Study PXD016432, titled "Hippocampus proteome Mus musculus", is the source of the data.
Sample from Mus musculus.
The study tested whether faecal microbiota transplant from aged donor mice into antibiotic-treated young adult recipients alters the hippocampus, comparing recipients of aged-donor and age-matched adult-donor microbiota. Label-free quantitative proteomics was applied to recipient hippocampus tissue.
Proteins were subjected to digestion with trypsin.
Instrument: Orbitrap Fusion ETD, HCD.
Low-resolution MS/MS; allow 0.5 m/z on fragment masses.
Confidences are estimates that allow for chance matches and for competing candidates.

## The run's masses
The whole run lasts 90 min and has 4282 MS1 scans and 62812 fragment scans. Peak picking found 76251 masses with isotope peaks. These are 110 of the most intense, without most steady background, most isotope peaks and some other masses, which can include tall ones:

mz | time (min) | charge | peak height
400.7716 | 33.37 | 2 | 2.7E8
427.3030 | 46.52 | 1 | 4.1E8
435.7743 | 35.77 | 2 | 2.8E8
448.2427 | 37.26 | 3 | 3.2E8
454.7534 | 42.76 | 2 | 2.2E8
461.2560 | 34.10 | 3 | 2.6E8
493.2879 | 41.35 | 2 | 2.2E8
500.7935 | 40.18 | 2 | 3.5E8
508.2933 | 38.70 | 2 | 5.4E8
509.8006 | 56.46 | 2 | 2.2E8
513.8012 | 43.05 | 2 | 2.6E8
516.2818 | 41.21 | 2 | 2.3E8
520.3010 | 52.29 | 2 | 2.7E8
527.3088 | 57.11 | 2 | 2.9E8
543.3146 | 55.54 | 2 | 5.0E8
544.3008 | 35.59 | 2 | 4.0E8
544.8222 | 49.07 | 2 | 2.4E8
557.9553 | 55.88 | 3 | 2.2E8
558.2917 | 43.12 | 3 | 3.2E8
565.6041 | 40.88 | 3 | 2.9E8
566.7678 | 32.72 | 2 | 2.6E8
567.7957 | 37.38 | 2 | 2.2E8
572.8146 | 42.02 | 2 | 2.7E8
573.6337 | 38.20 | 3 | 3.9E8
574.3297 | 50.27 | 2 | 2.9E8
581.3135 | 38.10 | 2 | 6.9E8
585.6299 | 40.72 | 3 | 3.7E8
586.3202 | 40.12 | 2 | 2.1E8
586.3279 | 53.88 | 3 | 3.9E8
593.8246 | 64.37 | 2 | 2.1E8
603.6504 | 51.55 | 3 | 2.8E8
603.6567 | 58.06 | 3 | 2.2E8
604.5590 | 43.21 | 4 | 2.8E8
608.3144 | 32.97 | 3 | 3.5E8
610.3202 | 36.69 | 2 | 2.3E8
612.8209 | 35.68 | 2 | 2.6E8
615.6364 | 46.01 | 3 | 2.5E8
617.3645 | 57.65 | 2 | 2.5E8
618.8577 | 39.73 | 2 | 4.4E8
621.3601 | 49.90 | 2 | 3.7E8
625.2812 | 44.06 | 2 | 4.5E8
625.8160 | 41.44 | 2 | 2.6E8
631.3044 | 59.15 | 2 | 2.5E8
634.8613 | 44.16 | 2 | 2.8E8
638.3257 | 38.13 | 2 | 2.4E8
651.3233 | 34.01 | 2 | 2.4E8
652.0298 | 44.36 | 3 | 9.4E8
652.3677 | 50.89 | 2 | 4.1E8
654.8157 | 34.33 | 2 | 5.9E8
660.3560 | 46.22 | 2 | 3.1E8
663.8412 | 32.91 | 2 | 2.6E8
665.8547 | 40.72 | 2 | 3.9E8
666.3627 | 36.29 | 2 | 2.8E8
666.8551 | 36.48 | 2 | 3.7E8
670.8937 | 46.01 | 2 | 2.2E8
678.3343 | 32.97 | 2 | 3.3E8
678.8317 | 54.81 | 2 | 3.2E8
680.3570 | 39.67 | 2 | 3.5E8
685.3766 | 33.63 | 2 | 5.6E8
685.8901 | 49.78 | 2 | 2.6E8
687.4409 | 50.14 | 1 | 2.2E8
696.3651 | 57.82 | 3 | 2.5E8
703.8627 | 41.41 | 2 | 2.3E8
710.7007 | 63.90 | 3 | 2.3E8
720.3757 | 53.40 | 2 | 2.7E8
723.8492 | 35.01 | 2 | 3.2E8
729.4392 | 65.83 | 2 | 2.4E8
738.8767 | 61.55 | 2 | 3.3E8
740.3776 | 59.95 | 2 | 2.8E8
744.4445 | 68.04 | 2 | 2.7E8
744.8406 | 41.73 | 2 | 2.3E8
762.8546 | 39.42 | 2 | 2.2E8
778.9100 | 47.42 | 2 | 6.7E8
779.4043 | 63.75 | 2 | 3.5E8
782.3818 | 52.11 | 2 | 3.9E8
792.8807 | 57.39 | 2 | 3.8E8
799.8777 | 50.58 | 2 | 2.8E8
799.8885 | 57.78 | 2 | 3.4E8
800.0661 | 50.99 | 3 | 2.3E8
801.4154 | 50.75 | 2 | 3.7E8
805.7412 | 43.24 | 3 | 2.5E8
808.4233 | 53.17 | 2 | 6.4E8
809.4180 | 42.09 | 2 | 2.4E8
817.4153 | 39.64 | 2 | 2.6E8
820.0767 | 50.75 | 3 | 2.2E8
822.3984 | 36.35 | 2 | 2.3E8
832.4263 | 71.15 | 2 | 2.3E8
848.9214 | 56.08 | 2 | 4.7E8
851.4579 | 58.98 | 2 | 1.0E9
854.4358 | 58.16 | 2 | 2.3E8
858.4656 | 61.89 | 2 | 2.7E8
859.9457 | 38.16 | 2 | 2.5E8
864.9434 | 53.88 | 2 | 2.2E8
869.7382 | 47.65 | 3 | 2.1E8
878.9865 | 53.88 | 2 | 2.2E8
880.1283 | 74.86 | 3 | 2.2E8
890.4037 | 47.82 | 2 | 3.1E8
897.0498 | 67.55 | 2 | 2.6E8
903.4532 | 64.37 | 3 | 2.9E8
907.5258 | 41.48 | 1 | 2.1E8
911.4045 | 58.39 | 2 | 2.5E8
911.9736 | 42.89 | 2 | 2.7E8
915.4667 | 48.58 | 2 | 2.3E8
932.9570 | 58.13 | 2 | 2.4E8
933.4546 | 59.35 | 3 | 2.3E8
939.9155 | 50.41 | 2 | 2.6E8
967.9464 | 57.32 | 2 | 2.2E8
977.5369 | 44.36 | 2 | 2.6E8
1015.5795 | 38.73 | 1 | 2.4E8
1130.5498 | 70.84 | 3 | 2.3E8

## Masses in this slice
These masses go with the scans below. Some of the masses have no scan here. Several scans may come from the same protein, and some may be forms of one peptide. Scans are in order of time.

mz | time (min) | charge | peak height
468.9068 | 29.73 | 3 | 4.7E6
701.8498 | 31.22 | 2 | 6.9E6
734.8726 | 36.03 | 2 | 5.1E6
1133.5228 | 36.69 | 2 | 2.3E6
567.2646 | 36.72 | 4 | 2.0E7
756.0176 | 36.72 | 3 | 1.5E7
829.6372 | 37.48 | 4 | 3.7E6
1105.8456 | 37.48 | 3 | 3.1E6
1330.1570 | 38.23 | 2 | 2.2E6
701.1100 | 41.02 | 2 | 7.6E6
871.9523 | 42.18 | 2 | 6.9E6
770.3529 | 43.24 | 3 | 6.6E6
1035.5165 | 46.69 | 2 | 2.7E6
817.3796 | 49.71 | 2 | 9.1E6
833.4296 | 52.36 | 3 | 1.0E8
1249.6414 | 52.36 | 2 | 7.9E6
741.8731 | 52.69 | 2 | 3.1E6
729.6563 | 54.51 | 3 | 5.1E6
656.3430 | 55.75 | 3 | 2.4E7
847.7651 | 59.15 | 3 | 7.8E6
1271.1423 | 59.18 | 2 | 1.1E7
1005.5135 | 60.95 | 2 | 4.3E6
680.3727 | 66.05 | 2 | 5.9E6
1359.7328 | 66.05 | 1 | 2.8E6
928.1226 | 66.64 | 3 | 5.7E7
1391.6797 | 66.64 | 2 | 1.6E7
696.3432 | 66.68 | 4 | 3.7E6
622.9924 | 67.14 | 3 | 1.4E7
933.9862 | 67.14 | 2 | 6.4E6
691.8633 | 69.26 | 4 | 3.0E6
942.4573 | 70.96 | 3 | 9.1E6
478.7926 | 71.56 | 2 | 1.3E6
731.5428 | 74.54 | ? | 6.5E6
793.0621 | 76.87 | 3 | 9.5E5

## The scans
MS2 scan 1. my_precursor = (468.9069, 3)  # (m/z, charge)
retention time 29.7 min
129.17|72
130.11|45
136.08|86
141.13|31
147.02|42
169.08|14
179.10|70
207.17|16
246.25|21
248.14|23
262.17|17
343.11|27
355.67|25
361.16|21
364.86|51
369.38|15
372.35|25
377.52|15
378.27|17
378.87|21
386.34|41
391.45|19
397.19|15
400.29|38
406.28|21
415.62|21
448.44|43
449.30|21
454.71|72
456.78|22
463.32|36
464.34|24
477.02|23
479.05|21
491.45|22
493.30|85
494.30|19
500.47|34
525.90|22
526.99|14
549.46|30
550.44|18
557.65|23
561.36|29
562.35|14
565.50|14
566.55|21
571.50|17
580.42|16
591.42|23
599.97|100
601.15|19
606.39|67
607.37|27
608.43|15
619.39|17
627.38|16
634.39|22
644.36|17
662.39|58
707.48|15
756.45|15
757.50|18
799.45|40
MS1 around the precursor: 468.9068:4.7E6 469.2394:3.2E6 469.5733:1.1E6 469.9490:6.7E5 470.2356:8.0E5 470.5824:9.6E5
Best candidate: [Carbamyl]-YTRPTHLSC[Carbamidomethyl]VK, 90%
Explained peaks: 129.17 = y1-H2O | 136.08 = immonium Y | 147.02 = y1 | 179.10 = a1 | 207.17 = b1 | 246.25 = y2 | 372.35 = y6²⁺ | 400.29 = b6²⁺ | 406.28 = y3 | 456.78 = b7²⁺ | 463.32 = p-H2O³⁺ | 491.45 = b8-H2O²⁺ | 493.30 = y4 | 494.30 = y4 13C | 500.47 = b8²⁺ | 549.46 = y9²⁺ | 561.36 = b4 | 562.35 = b4 13C | 571.50 = b9-H2O²⁺ | 580.42 = b9²⁺ | 599.97 = y10²⁺ | 606.39 = y5 | 607.37 = y5 13C | 644.36 = b5-H2O | 662.39 = b5 | 799.45 = b6

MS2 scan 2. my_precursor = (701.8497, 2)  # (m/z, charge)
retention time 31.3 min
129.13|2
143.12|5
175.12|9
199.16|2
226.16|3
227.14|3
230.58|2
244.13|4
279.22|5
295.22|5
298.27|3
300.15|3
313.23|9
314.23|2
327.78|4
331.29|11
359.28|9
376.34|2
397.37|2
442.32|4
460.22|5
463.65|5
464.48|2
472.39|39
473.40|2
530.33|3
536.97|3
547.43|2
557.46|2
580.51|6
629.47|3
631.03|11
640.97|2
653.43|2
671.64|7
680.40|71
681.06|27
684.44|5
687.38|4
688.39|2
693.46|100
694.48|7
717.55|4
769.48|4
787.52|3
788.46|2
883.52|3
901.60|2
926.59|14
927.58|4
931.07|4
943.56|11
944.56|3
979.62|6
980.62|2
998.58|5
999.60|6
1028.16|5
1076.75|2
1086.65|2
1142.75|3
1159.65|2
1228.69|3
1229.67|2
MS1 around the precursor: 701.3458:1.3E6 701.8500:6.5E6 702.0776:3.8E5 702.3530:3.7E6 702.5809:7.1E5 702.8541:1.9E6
Best candidate: [Carbamyl]-VTSEPEAVSERR, 90%
Explained peaks: 143.12 = b1 | 175.12 = y1 | 226.16 = b2-H2O | 244.13 = b2 | 313.23 = b3-H2O or y2-H2O | 331.29 = y2 or b3 | 359.28 = y6²⁺ | 472.39 = y8²⁺ | 530.33 = y4-NH3 | 547.43 = y4 | 580.51 = y10²⁺ | 629.47 = y5-NH3 | 631.03 = y11²⁺ | 717.55 = y6 | 926.59 = y8-NH3 | 927.58 = y8-NH3 13C | 943.56 = y8 | 944.56 = y8 13C | 1159.65 = y10 | 1228.69 = b11 | 1229.67 = b11 13C

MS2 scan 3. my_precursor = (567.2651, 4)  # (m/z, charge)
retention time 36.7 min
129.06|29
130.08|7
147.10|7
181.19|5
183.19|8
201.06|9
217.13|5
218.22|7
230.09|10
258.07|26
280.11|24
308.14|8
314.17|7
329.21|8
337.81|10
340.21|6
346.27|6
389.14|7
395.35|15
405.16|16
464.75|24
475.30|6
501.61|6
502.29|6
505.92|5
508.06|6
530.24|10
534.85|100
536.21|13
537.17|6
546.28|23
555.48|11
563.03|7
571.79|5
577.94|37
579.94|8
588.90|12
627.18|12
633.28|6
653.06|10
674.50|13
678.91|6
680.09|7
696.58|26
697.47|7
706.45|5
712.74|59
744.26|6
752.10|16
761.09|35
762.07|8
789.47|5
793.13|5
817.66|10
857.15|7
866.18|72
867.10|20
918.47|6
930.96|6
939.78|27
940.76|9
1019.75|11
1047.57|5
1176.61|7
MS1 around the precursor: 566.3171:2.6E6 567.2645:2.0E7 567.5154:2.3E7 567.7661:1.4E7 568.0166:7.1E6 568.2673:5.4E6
Best candidate: MPC[Carbamidomethyl]FPIESKEEEDKAEQAK, 99%
Explained peaks: 129.06 = y1-H2O | 147.10 = y1 | 201.06 = a2 or y2-NH3 | 218.22 = y2 | 329.21 = y3-NH3 | 337.81 = y6²⁺ | 346.27 = y3 | 389.14 = b3 | 395.35 = y7²⁺ | 464.75 = y12³⁺ | 475.30 = y4 | 536.21 = b4 | 537.17 = b4 13C | 546.28 = y5 | 577.94 = y15³⁺ | 579.94 = y10-H2O²⁺ | 588.90 = y10²⁺ | 633.28 = b5 | 653.06 = y11²⁺ | 674.50 = y6 | 696.58 = y12²⁺ | 712.74 = y18³⁺ | 752.10 = y13-H2O²⁺ | 761.09 = y13²⁺ | 789.47 = y7 | 817.66 = y14²⁺ | 866.18 = y15²⁺ | 918.47 = y8 | 939.78 = y16²⁺ | 1019.75 = y17²⁺ | 1047.57 = y9 | 1176.61 = y10

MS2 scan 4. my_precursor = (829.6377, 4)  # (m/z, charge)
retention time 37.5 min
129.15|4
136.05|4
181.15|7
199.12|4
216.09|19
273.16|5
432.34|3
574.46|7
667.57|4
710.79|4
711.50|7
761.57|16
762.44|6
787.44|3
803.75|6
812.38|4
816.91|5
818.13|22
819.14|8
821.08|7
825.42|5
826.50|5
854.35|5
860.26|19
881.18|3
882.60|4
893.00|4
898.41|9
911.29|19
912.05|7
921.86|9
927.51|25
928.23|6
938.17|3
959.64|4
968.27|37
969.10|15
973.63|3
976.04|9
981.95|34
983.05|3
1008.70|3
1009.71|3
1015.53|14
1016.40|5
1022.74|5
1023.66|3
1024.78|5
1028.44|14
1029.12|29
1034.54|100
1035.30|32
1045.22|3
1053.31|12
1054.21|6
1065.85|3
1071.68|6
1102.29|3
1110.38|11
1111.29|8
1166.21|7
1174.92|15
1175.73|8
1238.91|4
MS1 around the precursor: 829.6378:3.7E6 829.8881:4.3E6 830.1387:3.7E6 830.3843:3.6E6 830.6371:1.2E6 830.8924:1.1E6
Best candidate: SQGTYSDTKENGINGELTSADRETAEEVSAR, 99%
Explained peaks: 136.05 = immonium Y | 199.12 = b2-NH3 | 216.09 = b2 | 273.16 = b3 | 432.34 = y4 | 574.46 = y10²⁺ | 710.79 = y13²⁺ | 761.57 = y7 or y14²⁺ | 818.13 = y15²⁺ | 882.60 = y16²⁺ | 898.41 = y25³⁺ or b17²⁺ | 911.29 = y17²⁺ | 927.51 = y26³⁺ | 968.27 = y18²⁺ or b9 | 981.95 = y27³⁺ | 1015.53 = y19-H2O²⁺ or y28³⁺ | 1024.78 = y19²⁺ | 1034.54 = y29³⁺ | 1053.31 = y20²⁺ | 1110.38 = y21²⁺ | 1174.92 = y22²⁺

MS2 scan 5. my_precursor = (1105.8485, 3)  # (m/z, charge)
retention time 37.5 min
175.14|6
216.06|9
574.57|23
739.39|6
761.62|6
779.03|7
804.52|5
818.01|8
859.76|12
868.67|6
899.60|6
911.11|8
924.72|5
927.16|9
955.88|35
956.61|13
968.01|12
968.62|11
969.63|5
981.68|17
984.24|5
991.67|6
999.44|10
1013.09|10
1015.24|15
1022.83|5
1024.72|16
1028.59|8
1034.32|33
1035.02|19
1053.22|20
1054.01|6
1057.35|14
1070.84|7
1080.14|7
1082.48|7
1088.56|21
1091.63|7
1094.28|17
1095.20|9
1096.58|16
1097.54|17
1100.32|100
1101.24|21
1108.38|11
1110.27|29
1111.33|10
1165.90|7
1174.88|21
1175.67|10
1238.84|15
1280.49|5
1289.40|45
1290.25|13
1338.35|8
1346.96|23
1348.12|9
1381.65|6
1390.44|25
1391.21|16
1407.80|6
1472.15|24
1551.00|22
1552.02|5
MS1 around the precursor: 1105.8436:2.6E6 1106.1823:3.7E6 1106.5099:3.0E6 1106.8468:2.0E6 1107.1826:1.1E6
The same neutral mass as scan 4, at another charge and at about the same time. The peaks in common include scan 4's y17²⁺, y19²⁺, y20²⁺, y21²⁺, y22²⁺, y26³⁺, y27³⁺ and y29³⁺.
Best candidate: SQGTYSDTKENGINGELTSADRETAEEVSAR, 99%
Explained peaks: 175.14 = y1 | 216.06 = b2 | 574.57 = y10²⁺ | 739.39 = b7 | 818.01 = y15²⁺ | 859.76 = y24³⁺ | 911.11 = y17²⁺ | 927.16 = y26³⁺ | 968.01 = y18²⁺ | 981.68 = y27³⁺ | 1024.72 = y19²⁺ | 1034.32 = y29³⁺ | 1053.22 = y20²⁺ | 1097.54 = b10 | 1110.27 = y21²⁺ | 1174.88 = y22²⁺ | 1238.84 = y23²⁺ | 1289.40 = y24²⁺ | 1346.96 = y25²⁺ | 1381.65 = b13 | 1390.44 = y26²⁺ | 1472.15 = y27²⁺ | 1551.00 = y29²⁺

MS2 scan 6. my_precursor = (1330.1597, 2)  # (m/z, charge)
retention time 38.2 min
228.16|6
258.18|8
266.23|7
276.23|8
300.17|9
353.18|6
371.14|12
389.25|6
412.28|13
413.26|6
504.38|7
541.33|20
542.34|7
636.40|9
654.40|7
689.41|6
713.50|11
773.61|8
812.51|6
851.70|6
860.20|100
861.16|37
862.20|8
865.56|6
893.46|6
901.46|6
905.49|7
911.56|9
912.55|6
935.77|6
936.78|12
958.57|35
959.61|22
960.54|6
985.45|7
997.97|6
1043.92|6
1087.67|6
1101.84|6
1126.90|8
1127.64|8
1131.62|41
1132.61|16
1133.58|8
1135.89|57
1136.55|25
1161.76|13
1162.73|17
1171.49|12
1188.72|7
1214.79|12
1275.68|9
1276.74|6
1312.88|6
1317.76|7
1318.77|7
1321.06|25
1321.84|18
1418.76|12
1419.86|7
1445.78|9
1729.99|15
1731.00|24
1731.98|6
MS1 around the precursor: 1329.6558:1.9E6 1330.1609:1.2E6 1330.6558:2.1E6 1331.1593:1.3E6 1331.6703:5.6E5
Best candidate: ETSAPSVQEPTLTETEPQTKLDEK isolated at M+1, 99%
Explained peaks: 258.18 = y2-H2O | 276.23 = y2 | 300.17 = b3-H2O | 371.14 = b4-H2O | 389.25 = b4 | 504.38 = y4 | 654.40 = b7-H2O | 865.56 = y15²⁺ | 901.46 = a9 | 911.56 = b9-H2O | 958.57 = y8 | 959.61 = y8 13C | 1043.92 = y18²⁺ | 1087.67 = y9 | 1126.90 = y20-H2O²⁺ | 1127.64 = b11 | 1135.89 = y20²⁺ | 1171.49 = y21²⁺ or y10-NH3 | 1188.72 = y10 | 1214.79 = y22²⁺ | 1317.76 = y11 | 1418.76 = y12 | 1419.86 = y12 13C | 1729.99 = y15

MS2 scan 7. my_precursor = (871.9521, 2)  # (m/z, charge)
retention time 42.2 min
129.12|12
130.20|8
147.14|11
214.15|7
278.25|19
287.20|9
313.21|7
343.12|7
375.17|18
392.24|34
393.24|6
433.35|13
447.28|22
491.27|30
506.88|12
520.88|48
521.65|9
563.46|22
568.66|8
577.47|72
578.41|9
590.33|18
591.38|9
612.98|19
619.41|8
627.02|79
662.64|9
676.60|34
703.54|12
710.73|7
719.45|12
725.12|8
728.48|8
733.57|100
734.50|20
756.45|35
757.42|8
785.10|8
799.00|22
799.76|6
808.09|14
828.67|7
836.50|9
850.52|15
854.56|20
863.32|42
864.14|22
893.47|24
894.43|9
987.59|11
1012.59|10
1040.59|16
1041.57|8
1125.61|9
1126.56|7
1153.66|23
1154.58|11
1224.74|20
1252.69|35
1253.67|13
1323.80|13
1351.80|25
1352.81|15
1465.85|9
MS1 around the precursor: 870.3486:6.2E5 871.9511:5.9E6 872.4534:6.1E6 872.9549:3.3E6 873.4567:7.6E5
Best candidate: FREWHHFLVVNMK, 99%
Explained peaks: 129.12 = y1-H2O | 147.14 = y1 | 278.25 = y2 | 287.20 = b2-NH3 | 375.17 = y3-NH3 | 392.24 = y3 | 393.24 = y3 13C | 433.35 = b3 | 447.28 = b6²⁺ | 491.27 = y4 | 520.88 = b7²⁺ | 577.47 = b8²⁺ | 590.33 = y5 | 619.41 = b4 | 627.02 = b9²⁺ | 676.60 = b10²⁺ | 703.54 = y6 | 728.48 = a5 | 733.57 = b11²⁺ | 756.45 = b5 | 757.42 = b5 13C | 850.52 = y7 | 863.32 = p-H2O²⁺ | 893.47 = b6 | 894.43 = b6 13C | 987.59 = y8 | 1012.59 = a7 | 1040.59 = b7 | 1041.57 = b7 13C | 1125.61 = a8 | 1153.66 = b8 | 1154.58 = b8 13C | 1224.74 = a9 | 1252.69 = b9 | 1253.67 = b9 13C | 1323.80 = a10 | 1351.80 = b10 | 1352.81 = b10 13C | 1465.85 = b11

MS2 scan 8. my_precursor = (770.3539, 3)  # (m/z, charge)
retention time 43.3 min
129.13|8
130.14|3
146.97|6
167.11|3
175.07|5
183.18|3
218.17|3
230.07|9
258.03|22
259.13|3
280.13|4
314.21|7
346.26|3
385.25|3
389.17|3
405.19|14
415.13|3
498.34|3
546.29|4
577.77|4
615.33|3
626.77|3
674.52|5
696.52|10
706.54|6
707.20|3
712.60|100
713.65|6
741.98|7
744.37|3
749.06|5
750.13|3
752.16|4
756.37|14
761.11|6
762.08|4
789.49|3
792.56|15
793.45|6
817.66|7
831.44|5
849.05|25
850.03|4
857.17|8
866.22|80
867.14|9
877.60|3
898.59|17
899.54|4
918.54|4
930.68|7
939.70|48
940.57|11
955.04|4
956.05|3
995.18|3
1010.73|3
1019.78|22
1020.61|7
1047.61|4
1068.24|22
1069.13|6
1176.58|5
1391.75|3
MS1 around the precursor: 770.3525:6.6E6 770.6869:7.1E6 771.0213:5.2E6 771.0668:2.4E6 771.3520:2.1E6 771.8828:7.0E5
Against scan 3, the neutral mass is about 43.01 Da heavier. The peaks in common include scan 3's y6, y9, y10, y14²⁺, y15²⁺, y16²⁺, y17²⁺ and y18³⁺.
Best candidate: [Carbamyl]-MPC[Carbamidomethyl]FPIESKEEEDKAEQAK, 85%
Explained peaks: 129.13 = y1-H2O | 175.07 = b1 | 218.17 = y2 | 346.26 = y3 | 546.29 = y5 | 674.52 = y6 | 696.52 = y12²⁺ or b11²⁺ | 712.60 = y18³⁺ | 817.66 = y14²⁺ | 857.17 = y15-H2O²⁺ | 866.22 = y15²⁺ | 939.70 = y16²⁺ | 1019.78 = y17²⁺ | 1047.61 = y9 | 1068.24 = y18²⁺ | 1176.58 = y10

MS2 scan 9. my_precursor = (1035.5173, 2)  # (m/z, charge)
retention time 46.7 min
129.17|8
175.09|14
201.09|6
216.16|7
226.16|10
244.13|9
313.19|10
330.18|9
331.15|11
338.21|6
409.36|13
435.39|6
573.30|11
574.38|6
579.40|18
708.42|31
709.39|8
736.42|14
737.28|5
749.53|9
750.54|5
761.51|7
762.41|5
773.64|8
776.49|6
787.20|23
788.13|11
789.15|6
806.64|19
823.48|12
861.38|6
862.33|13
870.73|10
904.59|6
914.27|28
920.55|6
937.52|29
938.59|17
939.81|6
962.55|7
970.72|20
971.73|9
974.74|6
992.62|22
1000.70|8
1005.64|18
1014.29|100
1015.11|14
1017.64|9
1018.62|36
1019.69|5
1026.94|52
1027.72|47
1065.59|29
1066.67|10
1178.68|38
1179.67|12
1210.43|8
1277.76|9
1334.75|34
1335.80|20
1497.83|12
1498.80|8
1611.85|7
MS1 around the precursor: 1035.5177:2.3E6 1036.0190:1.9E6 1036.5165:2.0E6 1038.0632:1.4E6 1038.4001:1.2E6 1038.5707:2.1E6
Best candidate: [Carbamyl]-SLSQNYGVLKNDEGIAYR, 85%
Explained peaks: 175.09 = y1 | 216.16 = a2 | 226.16 = b2-H2O | 244.13 = b2 | 313.19 = b3-H2O | 331.15 = b3 | 338.21 = y2 | 409.36 = y3 | 573.30 = b5 | 579.40 = y5 | 708.42 = y6 | 709.39 = y6 13C | 736.42 = b6 | 737.28 = b6 13C | 749.53 = y13²⁺ | 776.49 = b7-NH3 | 806.64 = y14²⁺ | 823.48 = y7 | 870.73 = y15²⁺ | 914.27 = y16²⁺ | 920.55 = y8-NH3 | 937.52 = y8 | 938.59 = y8 13C | 970.72 = y17²⁺ | 1005.64 = b9 | 1026.94 = p-H2O²⁺ | 1065.59 = y9 | 1066.67 = y9 13C | 1178.68 = y10 | 1179.67 = y10 13C | 1277.76 = y11 | 1334.75 = y12 | 1335.80 = y12 13C | 1497.83 = y13 | 1498.80 = y13 13C | 1611.85 = y14

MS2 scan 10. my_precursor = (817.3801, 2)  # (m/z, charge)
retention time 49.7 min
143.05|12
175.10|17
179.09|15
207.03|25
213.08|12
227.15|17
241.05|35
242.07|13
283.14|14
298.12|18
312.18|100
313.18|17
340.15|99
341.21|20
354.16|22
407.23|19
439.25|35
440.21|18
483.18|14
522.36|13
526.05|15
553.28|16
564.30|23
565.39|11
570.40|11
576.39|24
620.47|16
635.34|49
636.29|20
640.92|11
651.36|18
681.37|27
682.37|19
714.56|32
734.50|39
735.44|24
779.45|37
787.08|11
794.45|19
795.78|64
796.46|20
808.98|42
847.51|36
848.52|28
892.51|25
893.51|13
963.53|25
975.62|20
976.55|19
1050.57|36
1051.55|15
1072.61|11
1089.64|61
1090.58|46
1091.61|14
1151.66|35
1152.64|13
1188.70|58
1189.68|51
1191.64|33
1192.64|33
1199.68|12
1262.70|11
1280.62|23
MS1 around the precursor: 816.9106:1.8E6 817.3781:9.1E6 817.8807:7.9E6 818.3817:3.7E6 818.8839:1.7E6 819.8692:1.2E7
Best candidate: [Carbamyl]-YFETSALKEDMTR, 85%
Explained peaks: 175.10 = y1 | 179.09 = a1 | 207.03 = b1 | 354.16 = b2 | 407.23 = y3 | 483.18 = b3 | 522.36 = y4 | 526.05 = y9²⁺ | 576.39 = y10²⁺ | 640.92 = y11²⁺ | 651.36 = y5 | 714.56 = y12²⁺ | 779.45 = y6 | 892.51 = y7 | 893.51 = y7 13C | 963.53 = y8 | 1050.57 = y9 | 1051.55 = y9 13C | 1151.66 = y10 | 1152.64 = y10 13C | 1280.62 = y11

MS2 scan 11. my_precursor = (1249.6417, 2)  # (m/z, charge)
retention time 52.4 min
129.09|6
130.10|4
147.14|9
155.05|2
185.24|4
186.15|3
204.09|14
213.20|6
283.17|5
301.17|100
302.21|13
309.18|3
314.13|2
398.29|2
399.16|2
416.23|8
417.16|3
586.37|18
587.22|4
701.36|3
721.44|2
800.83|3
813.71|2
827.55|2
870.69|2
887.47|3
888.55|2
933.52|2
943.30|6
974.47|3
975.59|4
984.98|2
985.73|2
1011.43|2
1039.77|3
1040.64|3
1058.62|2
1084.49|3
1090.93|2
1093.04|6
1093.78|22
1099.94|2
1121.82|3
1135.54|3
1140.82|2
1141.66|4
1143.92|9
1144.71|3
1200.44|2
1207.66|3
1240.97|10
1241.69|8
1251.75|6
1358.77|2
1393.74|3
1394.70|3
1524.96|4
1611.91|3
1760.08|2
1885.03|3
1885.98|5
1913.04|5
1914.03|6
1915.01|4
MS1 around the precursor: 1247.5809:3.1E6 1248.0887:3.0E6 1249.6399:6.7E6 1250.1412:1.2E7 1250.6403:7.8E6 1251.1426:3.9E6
Best candidate: VLTPTQVMNRPSSISWDGLDPGK, 99%
Explained peaks: 129.09 = y1-H2O | 147.14 = y1 | 185.24 = a2 | 204.09 = y2 | 213.20 = b2 | 283.17 = y3-H2O | 301.17 = y3 | 314.13 = b3 | 398.29 = y4-H2O | 416.23 = y4 | 417.16 = y4 13C | 586.37 = y6 | 587.22 = y6 13C | 701.36 = y7 | 721.44 = b7-H2O | 887.47 = y8 | 974.47 = y9 | 1093.04 = y20²⁺ | 1143.92 = y21²⁺ | 1240.97 = p-H2O²⁺ | 1358.77 = y13 | 1393.74 = b13-H2O | 1394.70 = b13-NH3 | 1524.96 = b14 | 1611.91 = b15 | 1885.03 = a17 | 1913.04 = b17 | 1914.03 = b17 13C

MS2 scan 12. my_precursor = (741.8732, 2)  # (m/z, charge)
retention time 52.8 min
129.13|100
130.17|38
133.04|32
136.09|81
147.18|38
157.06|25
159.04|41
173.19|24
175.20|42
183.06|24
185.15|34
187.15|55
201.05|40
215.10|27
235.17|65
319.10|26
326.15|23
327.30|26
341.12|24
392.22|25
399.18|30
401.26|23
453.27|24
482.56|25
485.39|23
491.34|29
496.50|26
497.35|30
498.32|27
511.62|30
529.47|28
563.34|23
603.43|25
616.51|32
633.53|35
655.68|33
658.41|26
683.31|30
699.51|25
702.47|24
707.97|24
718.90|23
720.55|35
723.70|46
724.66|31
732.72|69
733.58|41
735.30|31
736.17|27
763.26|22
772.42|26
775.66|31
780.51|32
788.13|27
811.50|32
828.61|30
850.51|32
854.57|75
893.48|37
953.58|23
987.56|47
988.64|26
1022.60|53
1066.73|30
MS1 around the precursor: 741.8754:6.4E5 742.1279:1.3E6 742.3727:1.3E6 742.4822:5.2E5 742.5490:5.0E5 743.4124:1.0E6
Compared with scan 7, the neutral mass is about 260.16 Da lighter. Shared peaks include that scan's y1, y3, y4, y7 and y8. Shifted by that mass, divided by the ion's charge: scan 7's b3 to 173.19 (b1 here), b7 to 780.51 (b5 here), b8 to 893.48 (b6 here), b11²⁺ to 603.43 (b9²⁺ here).
Best candidate: [Carbamyl]-EWHHFLVVNMK, 85%
Explained peaks: 129.13 = y1-H2O | 147.18 = y1 | 159.04 = immonium W | 173.19 = b1 | 341.12 = b2-H2O | 392.22 = y3 | 491.34 = y4 | 603.43 = b9²⁺ | 732.72 = p-H2O²⁺ | 780.51 = b5 | 850.51 = y7 | 893.48 = b6 | 987.56 = y8 | 988.64 = y8 13C

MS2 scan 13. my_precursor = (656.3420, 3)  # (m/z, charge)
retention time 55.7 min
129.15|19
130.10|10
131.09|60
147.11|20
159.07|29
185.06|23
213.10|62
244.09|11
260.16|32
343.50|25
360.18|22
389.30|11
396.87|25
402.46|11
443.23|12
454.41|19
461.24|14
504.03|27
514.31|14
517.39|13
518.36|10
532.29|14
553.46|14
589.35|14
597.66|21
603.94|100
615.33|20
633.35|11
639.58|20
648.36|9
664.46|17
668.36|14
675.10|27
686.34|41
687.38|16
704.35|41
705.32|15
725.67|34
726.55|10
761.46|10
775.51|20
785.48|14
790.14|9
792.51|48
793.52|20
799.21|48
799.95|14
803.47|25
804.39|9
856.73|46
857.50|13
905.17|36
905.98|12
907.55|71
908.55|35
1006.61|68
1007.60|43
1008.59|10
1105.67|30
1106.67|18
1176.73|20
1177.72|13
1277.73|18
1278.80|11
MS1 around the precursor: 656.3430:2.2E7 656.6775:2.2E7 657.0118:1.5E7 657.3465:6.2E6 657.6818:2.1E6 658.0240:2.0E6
Best candidate: SAPDFTATAVVDGAFKEIK, 99%
Explained peaks: 129.15 = y1-H2O | 131.09 = a2 | 147.11 = y1 | 159.07 = b2 | 260.16 = y2 | 389.30 = y3 | 396.87 = y7²⁺ | 454.41 = y8²⁺ | 504.03 = y9²⁺ | 517.39 = y4 | 553.46 = y10²⁺ | 603.94 = y17³⁺ | 639.58 = y12²⁺ | 664.46 = y5 | 675.10 = y13²⁺ | 725.67 = y14²⁺ | 775.51 = y7-NH3 | 790.14 = b16²⁺ or y15-H2O²⁺ | 792.51 = y7 | 793.52 = y7 13C | 799.21 = y15²⁺ | 856.73 = y16²⁺ | 905.17 = y17²⁺ | 907.55 = y8 | 908.55 = y8 13C | 1006.61 = y9 | 1007.60 = y9 13C | 1105.67 = y10 | 1106.67 = y10 13C | 1176.73 = y11 | 1177.72 = y11 13C | 1277.73 = y12 | 1278.80 = y12 13C

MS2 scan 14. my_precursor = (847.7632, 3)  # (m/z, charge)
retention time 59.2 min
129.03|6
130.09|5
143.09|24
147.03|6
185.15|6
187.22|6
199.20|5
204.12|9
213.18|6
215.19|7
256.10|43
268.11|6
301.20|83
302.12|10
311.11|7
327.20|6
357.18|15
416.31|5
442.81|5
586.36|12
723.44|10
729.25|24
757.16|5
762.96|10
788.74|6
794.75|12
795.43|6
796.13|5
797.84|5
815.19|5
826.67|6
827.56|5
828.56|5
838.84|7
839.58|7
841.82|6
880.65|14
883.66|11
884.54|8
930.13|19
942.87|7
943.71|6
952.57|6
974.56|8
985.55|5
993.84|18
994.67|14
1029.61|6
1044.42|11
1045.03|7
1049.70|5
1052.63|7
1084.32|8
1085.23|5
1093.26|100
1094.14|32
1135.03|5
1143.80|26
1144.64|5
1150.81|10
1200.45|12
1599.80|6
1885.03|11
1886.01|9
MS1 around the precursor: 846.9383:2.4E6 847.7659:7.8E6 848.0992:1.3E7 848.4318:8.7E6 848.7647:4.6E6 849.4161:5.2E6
Compared with scan 11, this peptide measures about 43.00 Da heavier. Shared peaks include that scan's y1, y2, y3, y4, y6, y9, y20²⁺ and y21²⁺. Moved by the same mass: that scan's b2 to 256.10, b3 to 357.18.
Best candidate: [Carbamyl]-VLTPTQVMNRPSSISWDGLDPGK, 90%
Explained peaks: 143.09 = b1 | 147.03 = y1 | 204.12 = y2 | 256.10 = b2 | 301.20 = y3 | 357.18 = b3 | 416.31 = y4 | 586.36 = y6 | 729.25 = y20³⁺ | 762.96 = y21³⁺ | 794.75 = y22-H2O³⁺ or y22-NH3³⁺ | 815.19 = y15²⁺ | 841.82 = p-H2O³⁺ | 880.65 = y16²⁺ | 930.13 = y17²⁺ | 974.56 = y9 | 993.84 = y18²⁺ | 1044.42 = y19²⁺ | 1093.26 = y20²⁺ | 1143.80 = y21²⁺ | 1200.45 = y22²⁺

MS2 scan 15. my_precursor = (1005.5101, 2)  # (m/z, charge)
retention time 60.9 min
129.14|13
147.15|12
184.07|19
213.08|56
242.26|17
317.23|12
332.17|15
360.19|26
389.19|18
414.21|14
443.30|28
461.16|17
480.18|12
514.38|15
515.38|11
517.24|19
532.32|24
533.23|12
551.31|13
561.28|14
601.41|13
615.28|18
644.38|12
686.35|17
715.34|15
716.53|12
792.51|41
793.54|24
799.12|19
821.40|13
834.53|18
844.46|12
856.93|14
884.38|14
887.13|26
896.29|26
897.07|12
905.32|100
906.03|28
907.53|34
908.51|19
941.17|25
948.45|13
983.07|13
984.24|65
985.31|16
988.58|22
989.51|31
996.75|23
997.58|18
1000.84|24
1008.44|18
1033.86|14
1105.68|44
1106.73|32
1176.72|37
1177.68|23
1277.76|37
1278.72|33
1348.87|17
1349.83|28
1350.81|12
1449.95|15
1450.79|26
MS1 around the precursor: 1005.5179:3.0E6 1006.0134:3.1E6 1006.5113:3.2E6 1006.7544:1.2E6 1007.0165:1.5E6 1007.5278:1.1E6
Relative to scan 13, this peptide measures about 43.00 Da heavier. The peaks in common include scan 13's y3, y4, y7, y8, y10, y11, y12 and y15²⁺.
Best candidate: [Carbamyl]-SAPDFTATAVVDGAFKEIK, 80%
Explained peaks: 129.14 = y1-H2O | 147.15 = y1 | 184.07 = b2-H2O | 242.26 = y2-H2O | 389.19 = y3 | 414.21 = b4 | 517.24 = y4 | 561.28 = b5 | 644.38 = b6-H2O | 715.34 = b7-H2O | 792.51 = y7 | 793.54 = y7 13C | 799.12 = y15²⁺ | 834.53 = b8 | 905.32 = b9 or y17²⁺ | 907.53 = y8 | 908.51 = y8 13C | 988.58 = y9-H2O | 996.75 = p-H2O²⁺ | 1105.68 = y10 | 1106.73 = y10 13C | 1176.72 = y11 | 1177.68 = y11 13C | 1277.76 = y12 | 1278.72 = y12 13C | 1348.87 = y13 | 1449.95 = y14

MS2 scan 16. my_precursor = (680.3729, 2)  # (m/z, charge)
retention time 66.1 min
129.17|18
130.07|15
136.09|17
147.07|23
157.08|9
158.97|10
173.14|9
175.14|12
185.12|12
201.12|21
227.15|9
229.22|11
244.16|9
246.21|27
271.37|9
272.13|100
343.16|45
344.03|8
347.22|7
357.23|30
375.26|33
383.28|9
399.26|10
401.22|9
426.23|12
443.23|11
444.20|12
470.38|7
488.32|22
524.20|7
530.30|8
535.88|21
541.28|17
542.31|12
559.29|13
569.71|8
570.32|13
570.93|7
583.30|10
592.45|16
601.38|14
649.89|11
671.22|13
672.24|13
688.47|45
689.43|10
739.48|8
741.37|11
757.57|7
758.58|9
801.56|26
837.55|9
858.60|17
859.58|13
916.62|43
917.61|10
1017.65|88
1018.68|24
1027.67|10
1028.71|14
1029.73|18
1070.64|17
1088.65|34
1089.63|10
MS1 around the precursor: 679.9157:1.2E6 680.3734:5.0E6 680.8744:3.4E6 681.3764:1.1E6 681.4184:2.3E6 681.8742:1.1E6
Best candidate: [Carbamyl]-DLATDLSLIEVK, 90%
Explained peaks: 129.17 = y1-H2O | 147.07 = y1 | 158.97 = b1 | 229.22 = y2-NH3 | 244.16 = a2 | 246.21 = y2 | 272.13 = b2 | 343.16 = b3 | 357.23 = y3-H2O | 375.26 = y3 | 426.23 = b4-H2O | 444.20 = b4 | 470.38 = y4-H2O | 488.32 = y4 | 541.28 = b5-H2O | 559.29 = b5 | 601.38 = y5 | 688.47 = y6 | 689.43 = y6 13C | 741.37 = b7-H2O | 801.56 = y7 | 916.62 = y8 | 917.61 = y8 13C | 1017.65 = y9 | 1018.68 = y9 13C | 1070.64 = y10-H2O | 1088.65 = y10 | 1089.63 = y10 13C

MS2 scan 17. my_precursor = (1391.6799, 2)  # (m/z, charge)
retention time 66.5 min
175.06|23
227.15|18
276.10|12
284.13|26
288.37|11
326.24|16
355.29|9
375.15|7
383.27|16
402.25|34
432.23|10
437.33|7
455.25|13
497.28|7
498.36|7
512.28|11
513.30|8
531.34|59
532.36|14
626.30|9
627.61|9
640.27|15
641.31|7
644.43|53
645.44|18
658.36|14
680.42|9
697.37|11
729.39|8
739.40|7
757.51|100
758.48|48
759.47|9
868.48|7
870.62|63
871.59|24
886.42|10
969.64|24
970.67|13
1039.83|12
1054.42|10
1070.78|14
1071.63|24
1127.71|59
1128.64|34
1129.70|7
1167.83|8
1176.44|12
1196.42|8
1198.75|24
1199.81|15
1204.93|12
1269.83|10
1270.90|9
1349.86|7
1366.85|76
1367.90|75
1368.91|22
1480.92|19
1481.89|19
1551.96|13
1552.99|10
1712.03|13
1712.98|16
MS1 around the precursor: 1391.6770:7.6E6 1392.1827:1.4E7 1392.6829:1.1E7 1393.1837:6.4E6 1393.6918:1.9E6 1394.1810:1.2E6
Best candidate: DC[Carbamidomethyl]VGPEVENAC[Carbamidomethyl]ANPAAGTVILLENLR, 99%
Explained peaks: 175.06 = y1 | 276.10 = b2 | 288.37 = y2 | 375.15 = b3 | 402.25 = y3 | 432.23 = b4 | 531.34 = y4 | 532.36 = y4 13C | 640.27 = b6-H2O | 644.43 = y5 | 645.44 = y5 13C | 658.36 = b6 | 729.39 = a7 | 739.40 = b7-H2O | 757.51 = y6 | 758.48 = y6 13C | 868.48 = b8-H2O | 870.62 = y7 | 871.59 = y7 13C | 886.42 = b8 | 969.64 = y8 | 970.67 = y8 13C | 1054.42 = b10-NH3 | 1070.78 = y9 | 1071.63 = b10 | 1127.71 = y10 | 1128.64 = y10 13C | 1176.44 = y22²⁺ | 1198.75 = y11 | 1199.81 = y11 13C | 1204.93 = y23²⁺ | 1269.83 = y12 | 1270.90 = y12 13C | 1349.86 = y13-NH3 | 1366.85 = y13 | 1367.90 = y13 13C | 1480.92 = y14 | 1481.89 = y14 13C | 1551.96 = y15 | 1552.99 = y15 13C | 1712.03 = y16

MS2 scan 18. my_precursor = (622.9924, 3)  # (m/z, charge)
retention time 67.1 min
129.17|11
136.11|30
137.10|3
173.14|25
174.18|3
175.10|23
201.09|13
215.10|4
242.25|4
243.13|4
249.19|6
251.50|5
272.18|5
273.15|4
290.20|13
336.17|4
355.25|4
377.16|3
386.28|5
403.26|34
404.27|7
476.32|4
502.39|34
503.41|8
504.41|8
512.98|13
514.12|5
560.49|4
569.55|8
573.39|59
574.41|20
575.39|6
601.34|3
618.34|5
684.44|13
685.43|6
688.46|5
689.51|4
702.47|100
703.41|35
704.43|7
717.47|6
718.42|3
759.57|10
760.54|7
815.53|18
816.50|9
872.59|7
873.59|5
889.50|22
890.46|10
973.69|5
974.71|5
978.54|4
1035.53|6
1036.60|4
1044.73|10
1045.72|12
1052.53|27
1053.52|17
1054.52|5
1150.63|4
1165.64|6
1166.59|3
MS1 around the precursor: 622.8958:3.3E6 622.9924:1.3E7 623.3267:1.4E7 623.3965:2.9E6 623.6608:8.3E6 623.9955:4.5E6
Best candidate: LKDFNVGDYIEAVLDR, 99%
Explained peaks: 136.11 = immonium Y | 175.10 = y1 | 242.25 = b2 | 272.18 = y2-H2O | 290.20 = y2 | 386.28 = y3-NH3 | 403.26 = y3 | 404.27 = y3 13C | 476.32 = a4 | 502.39 = y4 | 503.41 = y4 13C | 504.41 = b4 | 573.39 = y5 | 574.41 = y5 13C | 601.34 = b5-NH3 | 618.34 = b5 | 684.44 = y6-H2O | 702.47 = y6 | 703.41 = y6 13C | 717.47 = b6 | 718.42 = b6 13C | 815.53 = y7 | 816.50 = y7 13C | 889.50 = b8 | 890.46 = b8 13C | 978.54 = y8 | 1035.53 = b9-NH3 | 1036.60 = b9-NH3 13C | 1052.53 = b9 | 1053.52 = b9 13C | 1150.63 = y10 | 1165.64 = b10 | 1166.59 = b10 13C

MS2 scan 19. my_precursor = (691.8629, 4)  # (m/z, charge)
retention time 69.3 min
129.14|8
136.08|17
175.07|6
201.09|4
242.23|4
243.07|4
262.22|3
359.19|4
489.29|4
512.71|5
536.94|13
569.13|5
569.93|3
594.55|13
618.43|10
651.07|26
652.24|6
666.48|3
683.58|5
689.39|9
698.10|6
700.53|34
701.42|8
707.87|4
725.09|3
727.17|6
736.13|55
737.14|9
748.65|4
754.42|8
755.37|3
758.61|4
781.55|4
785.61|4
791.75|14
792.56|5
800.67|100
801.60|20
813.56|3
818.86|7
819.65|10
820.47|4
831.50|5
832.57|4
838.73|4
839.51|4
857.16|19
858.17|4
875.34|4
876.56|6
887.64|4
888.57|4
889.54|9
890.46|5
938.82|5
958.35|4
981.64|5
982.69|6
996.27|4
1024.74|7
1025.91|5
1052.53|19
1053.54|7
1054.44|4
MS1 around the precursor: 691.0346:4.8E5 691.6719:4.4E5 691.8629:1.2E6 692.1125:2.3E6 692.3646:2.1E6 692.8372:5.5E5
Compared with scan 18, the neutral mass is about 897.47 Da heavier. Recurring here: that scan's b2, b8 and b9.
Best candidate: LKDFNVGDYIEAVLDRNLAENISR, 99%
Explained peaks: 136.08 = immonium Y | 242.23 = b2 | 262.22 = y2 | 489.29 = y4 | 536.94 = y9²⁺ | 594.55 = y10²⁺ | 618.43 = y5 or b5 | 651.07 = y11²⁺ | 689.39 = y6 | 700.53 = y12²⁺ | 736.13 = y13²⁺ | 791.75 = y14-H2O²⁺ or b21-H2O³⁺ | 800.67 = y14²⁺ | 857.16 = y15²⁺ | 889.54 = b8 | 890.46 = b8 13C | 938.82 = y16²⁺ | 996.27 = y17²⁺ | 1052.53 = b9 | 1053.54 = b9 13C

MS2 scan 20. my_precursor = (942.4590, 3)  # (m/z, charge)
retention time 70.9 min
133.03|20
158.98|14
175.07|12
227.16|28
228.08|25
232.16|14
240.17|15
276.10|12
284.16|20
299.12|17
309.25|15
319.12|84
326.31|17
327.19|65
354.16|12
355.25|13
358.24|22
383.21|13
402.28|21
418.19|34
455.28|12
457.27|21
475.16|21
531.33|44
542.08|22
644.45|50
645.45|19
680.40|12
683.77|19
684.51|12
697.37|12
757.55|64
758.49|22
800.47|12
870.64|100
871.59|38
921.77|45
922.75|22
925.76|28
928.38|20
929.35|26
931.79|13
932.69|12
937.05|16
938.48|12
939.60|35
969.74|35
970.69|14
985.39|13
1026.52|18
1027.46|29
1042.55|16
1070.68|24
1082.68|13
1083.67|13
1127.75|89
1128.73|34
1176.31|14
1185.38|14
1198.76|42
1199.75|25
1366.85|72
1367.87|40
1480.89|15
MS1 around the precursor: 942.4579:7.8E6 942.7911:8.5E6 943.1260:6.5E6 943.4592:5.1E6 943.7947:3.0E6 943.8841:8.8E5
Against scan 17, this peptide measures about 43.01 Da heavier. Shared peaks include that scan's y7, y8, y9, y10, y11, y13, y14 and y22²⁺. Moved by the same mass: scan 17's b2 to 319.12, b3 to 418.19, b4 to 475.16, b8 to 929.35.
Best candidate: [Carbamyl]-DC[Carbamidomethyl]VGPEVENAC[Carbamidomethyl]ANPAAGTVILLENLR, 75%
Explained peaks: 158.98 = b1 | 175.07 = y1 | 319.12 = b2 | 402.28 = y3 | 418.19 = b3 | 457.27 = b4-H2O | 475.16 = b4 | 531.33 = y4 | 644.45 = y5 | 645.45 = y5 13C | 683.77 = y13²⁺ | 757.55 = y6 | 758.49 = y6 13C | 800.47 = b7 | 870.64 = y7 | 871.59 = y7 13C | 929.35 = b8 | 969.74 = y8 | 970.69 = y8 13C | 1070.68 = y9 | 1082.68 = b21-H2O²⁺ | 1127.75 = y10 | 1128.73 = y10 13C | 1176.31 = y22²⁺ | 1198.76 = y11 | 1199.75 = y11 13C | 1366.85 = y13 | 1367.87 = y13 13C | 1480.89 = y14

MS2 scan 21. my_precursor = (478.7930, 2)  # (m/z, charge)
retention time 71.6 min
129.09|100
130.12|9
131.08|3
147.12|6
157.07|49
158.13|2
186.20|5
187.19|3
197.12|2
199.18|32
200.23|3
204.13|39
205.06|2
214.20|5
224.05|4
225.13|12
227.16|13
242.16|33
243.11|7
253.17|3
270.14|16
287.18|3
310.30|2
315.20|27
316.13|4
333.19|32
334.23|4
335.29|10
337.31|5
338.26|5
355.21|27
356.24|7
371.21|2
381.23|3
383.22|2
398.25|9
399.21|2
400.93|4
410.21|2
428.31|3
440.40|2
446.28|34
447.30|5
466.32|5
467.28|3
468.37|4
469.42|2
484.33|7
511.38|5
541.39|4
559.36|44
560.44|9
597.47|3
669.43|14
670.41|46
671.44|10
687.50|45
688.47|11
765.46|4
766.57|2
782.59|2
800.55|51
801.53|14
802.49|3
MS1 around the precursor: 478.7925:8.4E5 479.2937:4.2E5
Best candidate: [Carbamyl]-IIQLIEGK, 85%
Explained peaks: 129.09 = a1 | 147.12 = y1 | 157.07 = b1 | 186.20 = y2-H2O | 204.13 = y2 | 242.16 = a2 | 270.14 = b2 | 315.20 = y3-H2O | 333.19 = y3 | 335.29 = y6-H2O²⁺ | 381.23 = b3-NH3 | 398.25 = b3 | 399.21 = b3 13C | 428.31 = y4-H2O | 446.28 = y4 | 447.30 = y4 13C | 511.38 = b4 | 541.39 = y5-H2O | 559.36 = y5 | 560.44 = y5 13C | 669.43 = y6-H2O | 670.41 = y6-NH3 | 671.44 = y6-NH3 13C | 687.50 = y6 | 688.47 = y6 13C | 800.55 = y7 | 801.53 = y7 13C

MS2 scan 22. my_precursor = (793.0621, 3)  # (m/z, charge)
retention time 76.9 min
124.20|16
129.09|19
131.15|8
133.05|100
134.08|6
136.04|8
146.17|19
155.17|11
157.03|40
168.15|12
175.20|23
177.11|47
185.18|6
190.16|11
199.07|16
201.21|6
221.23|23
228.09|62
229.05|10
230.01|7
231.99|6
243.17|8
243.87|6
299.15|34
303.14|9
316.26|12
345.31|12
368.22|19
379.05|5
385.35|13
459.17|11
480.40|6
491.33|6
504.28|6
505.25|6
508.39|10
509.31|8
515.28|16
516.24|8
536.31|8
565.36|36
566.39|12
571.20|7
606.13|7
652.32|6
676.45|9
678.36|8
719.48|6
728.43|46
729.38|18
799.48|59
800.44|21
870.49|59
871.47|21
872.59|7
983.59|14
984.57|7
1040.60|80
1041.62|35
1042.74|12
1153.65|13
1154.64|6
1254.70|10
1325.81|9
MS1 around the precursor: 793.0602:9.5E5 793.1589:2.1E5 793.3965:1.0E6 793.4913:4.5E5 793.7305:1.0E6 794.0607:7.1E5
Best candidate: [Carbamyl]-LAAC[Carbamidomethyl]FLDSMATLGLAAYGYGIR, 85%
Explained peaks: 129.09 = a1 | 136.04 = immonium Y | 157.03 = b1 or y1-H2O | 175.20 = y1 | 228.09 = b2 | 299.15 = b3 | 345.31 = y3 | 459.17 = b4 | 491.33 = y4-NH3 | 508.39 = y4 | 565.36 = y5 | 566.39 = y5 13C | 719.48 = b6 | 728.43 = y6 | 729.38 = y6 13C | 799.48 = y7 | 800.44 = y7 13C | 870.49 = y8 | 871.47 = y8 13C | 983.59 = y9 | 984.57 = y9 13C | 1040.60 = y10 | 1041.62 = y10 13C | 1153.65 = y11 | 1154.64 = y11 13C | 1254.70 = y12 | 1325.81 = y13

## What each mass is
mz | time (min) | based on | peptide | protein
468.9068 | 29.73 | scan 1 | [Carbamyl]-YTRPTHLSC[Carbamidomethyl]VK | Map2
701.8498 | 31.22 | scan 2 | [Carbamyl]-VTSEPEAVSERR | Map2
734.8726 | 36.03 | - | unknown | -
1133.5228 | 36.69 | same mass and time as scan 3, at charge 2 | MPC[Carbamidomethyl]FPIESKEEEDKAEQAK | Map2
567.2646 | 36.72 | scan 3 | MPC[Carbamidomethyl]FPIESKEEEDKAEQAK | Map2
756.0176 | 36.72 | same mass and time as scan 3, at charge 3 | MPC[Carbamidomethyl]FPIESKEEEDKAEQAK | Map2
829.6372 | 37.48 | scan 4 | SQGTYSDTKENGINGELTSADRETAEEVSAR | Map2
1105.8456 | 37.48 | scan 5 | SQGTYSDTKENGINGELTSADRETAEEVSAR | Map2
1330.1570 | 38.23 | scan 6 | ETSAPSVQEPTLTETEPQTKLDEK isolated at M+1 | Map2
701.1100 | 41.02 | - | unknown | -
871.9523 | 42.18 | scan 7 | FREWHHFLVVNMK | Pebp1
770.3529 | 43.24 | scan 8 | [Carbamyl]-MPC[Carbamidomethyl]FPIESKEEEDKAEQAK | Map2
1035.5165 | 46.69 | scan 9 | [Carbamyl]-SLSQNYGVLKNDEGIAYR | Prdx2
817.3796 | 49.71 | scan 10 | [Carbamyl]-YFETSALKEDMTR | Map2
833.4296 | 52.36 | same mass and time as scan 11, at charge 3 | VLTPTQVMNRPSSISWDGLDPGK | Pebp1
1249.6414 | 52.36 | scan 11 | VLTPTQVMNRPSSISWDGLDPGK | Pebp1
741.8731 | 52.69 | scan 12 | [Carbamyl]-EWHHFLVVNMK | Pebp1 (or a close relative)
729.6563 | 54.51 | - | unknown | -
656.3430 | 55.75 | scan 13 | SAPDFTATAVVDGAFKEIK | Prdx2
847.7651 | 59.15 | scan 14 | [Carbamyl]-VLTPTQVMNRPSSISWDGLDPGK | Pebp1
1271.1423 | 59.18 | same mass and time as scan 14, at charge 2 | [Carbamyl]-VLTPTQVMNRPSSISWDGLDPGK | Pebp1
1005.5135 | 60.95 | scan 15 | [Carbamyl]-SAPDFTATAVVDGAFKEIK (uncertain) | Prdx2, if the peptide is right
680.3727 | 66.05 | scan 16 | [Carbamyl]-DLATDLSLIEVK | Map2
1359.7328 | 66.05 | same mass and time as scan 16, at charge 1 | [Carbamyl]-DLATDLSLIEVK | Map2
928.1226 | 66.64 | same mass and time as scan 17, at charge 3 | DC[Carbamidomethyl]VGPEVENAC[Carbamidomethyl]ANPAAGTVILLENLR | Pgk1
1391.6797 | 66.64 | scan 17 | DC[Carbamidomethyl]VGPEVENAC[Carbamidomethyl]ANPAAGTVILLENLR | Pgk1
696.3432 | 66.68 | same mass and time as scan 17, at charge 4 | DC[Carbamidomethyl]VGPEVENAC[Carbamidomethyl]ANPAAGTVILLENLR | Pgk1
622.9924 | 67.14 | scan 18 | LKDFNVGDYIEAVLDR | Pygb
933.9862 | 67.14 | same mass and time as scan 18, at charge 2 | LKDFNVGDYIEAVLDR | Pygb
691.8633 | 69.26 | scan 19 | LKDFNVGDYIEAVLDRNLAENISR | Pygb
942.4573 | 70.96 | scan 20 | [Carbamyl]-DC[Carbamidomethyl]VGPEVENAC[Carbamidomethyl]ANPAAGTVILLENLR (uncertain) | Pgk1, if the peptide is right
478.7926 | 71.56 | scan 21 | [Carbamyl]-IIQLIEGK | Bpnt1
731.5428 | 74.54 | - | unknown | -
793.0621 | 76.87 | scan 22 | [Carbamyl]-LAAC[Carbamidomethyl]FLDSMATLGLAAYGYGIR | Pygb (or a close relative)

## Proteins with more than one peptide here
- Scans 1, 2, 3, 4, 5, 6, 8, 10 and 16: 7 peptides of Microtubule-associated protein 2 (Map2, P20357). These scans cover residues 63-93, 420-443, 518-529, 570-582, 757-775, 909-920 and 1498-1508 of its 1828 residues.
- Scans 7, 11, 12 and 14: 3 peptides of Phosphatidylethanolamine-binding protein 1 (Pebp1, P70296). These scans cover residues 40-62 and 81-93 of its 187 residues. 1 of the peptides could also come from a close relative.
- Scans 9 and 13: 2 peptides of Peroxiredoxin-2 (Prdx2, Q61171). These scans cover residues 11-29 and 110-127 of its 198 residues. Scan 15 may belong here too.
- Scans 18, 19 and 22: 3 peptides of Glycogen phosphorylase, brain form (Pygb, Q8CI94). These scans cover residues 140-161 and 255-278 of its 843 residues. 1 of the peptides could also come from a close relative.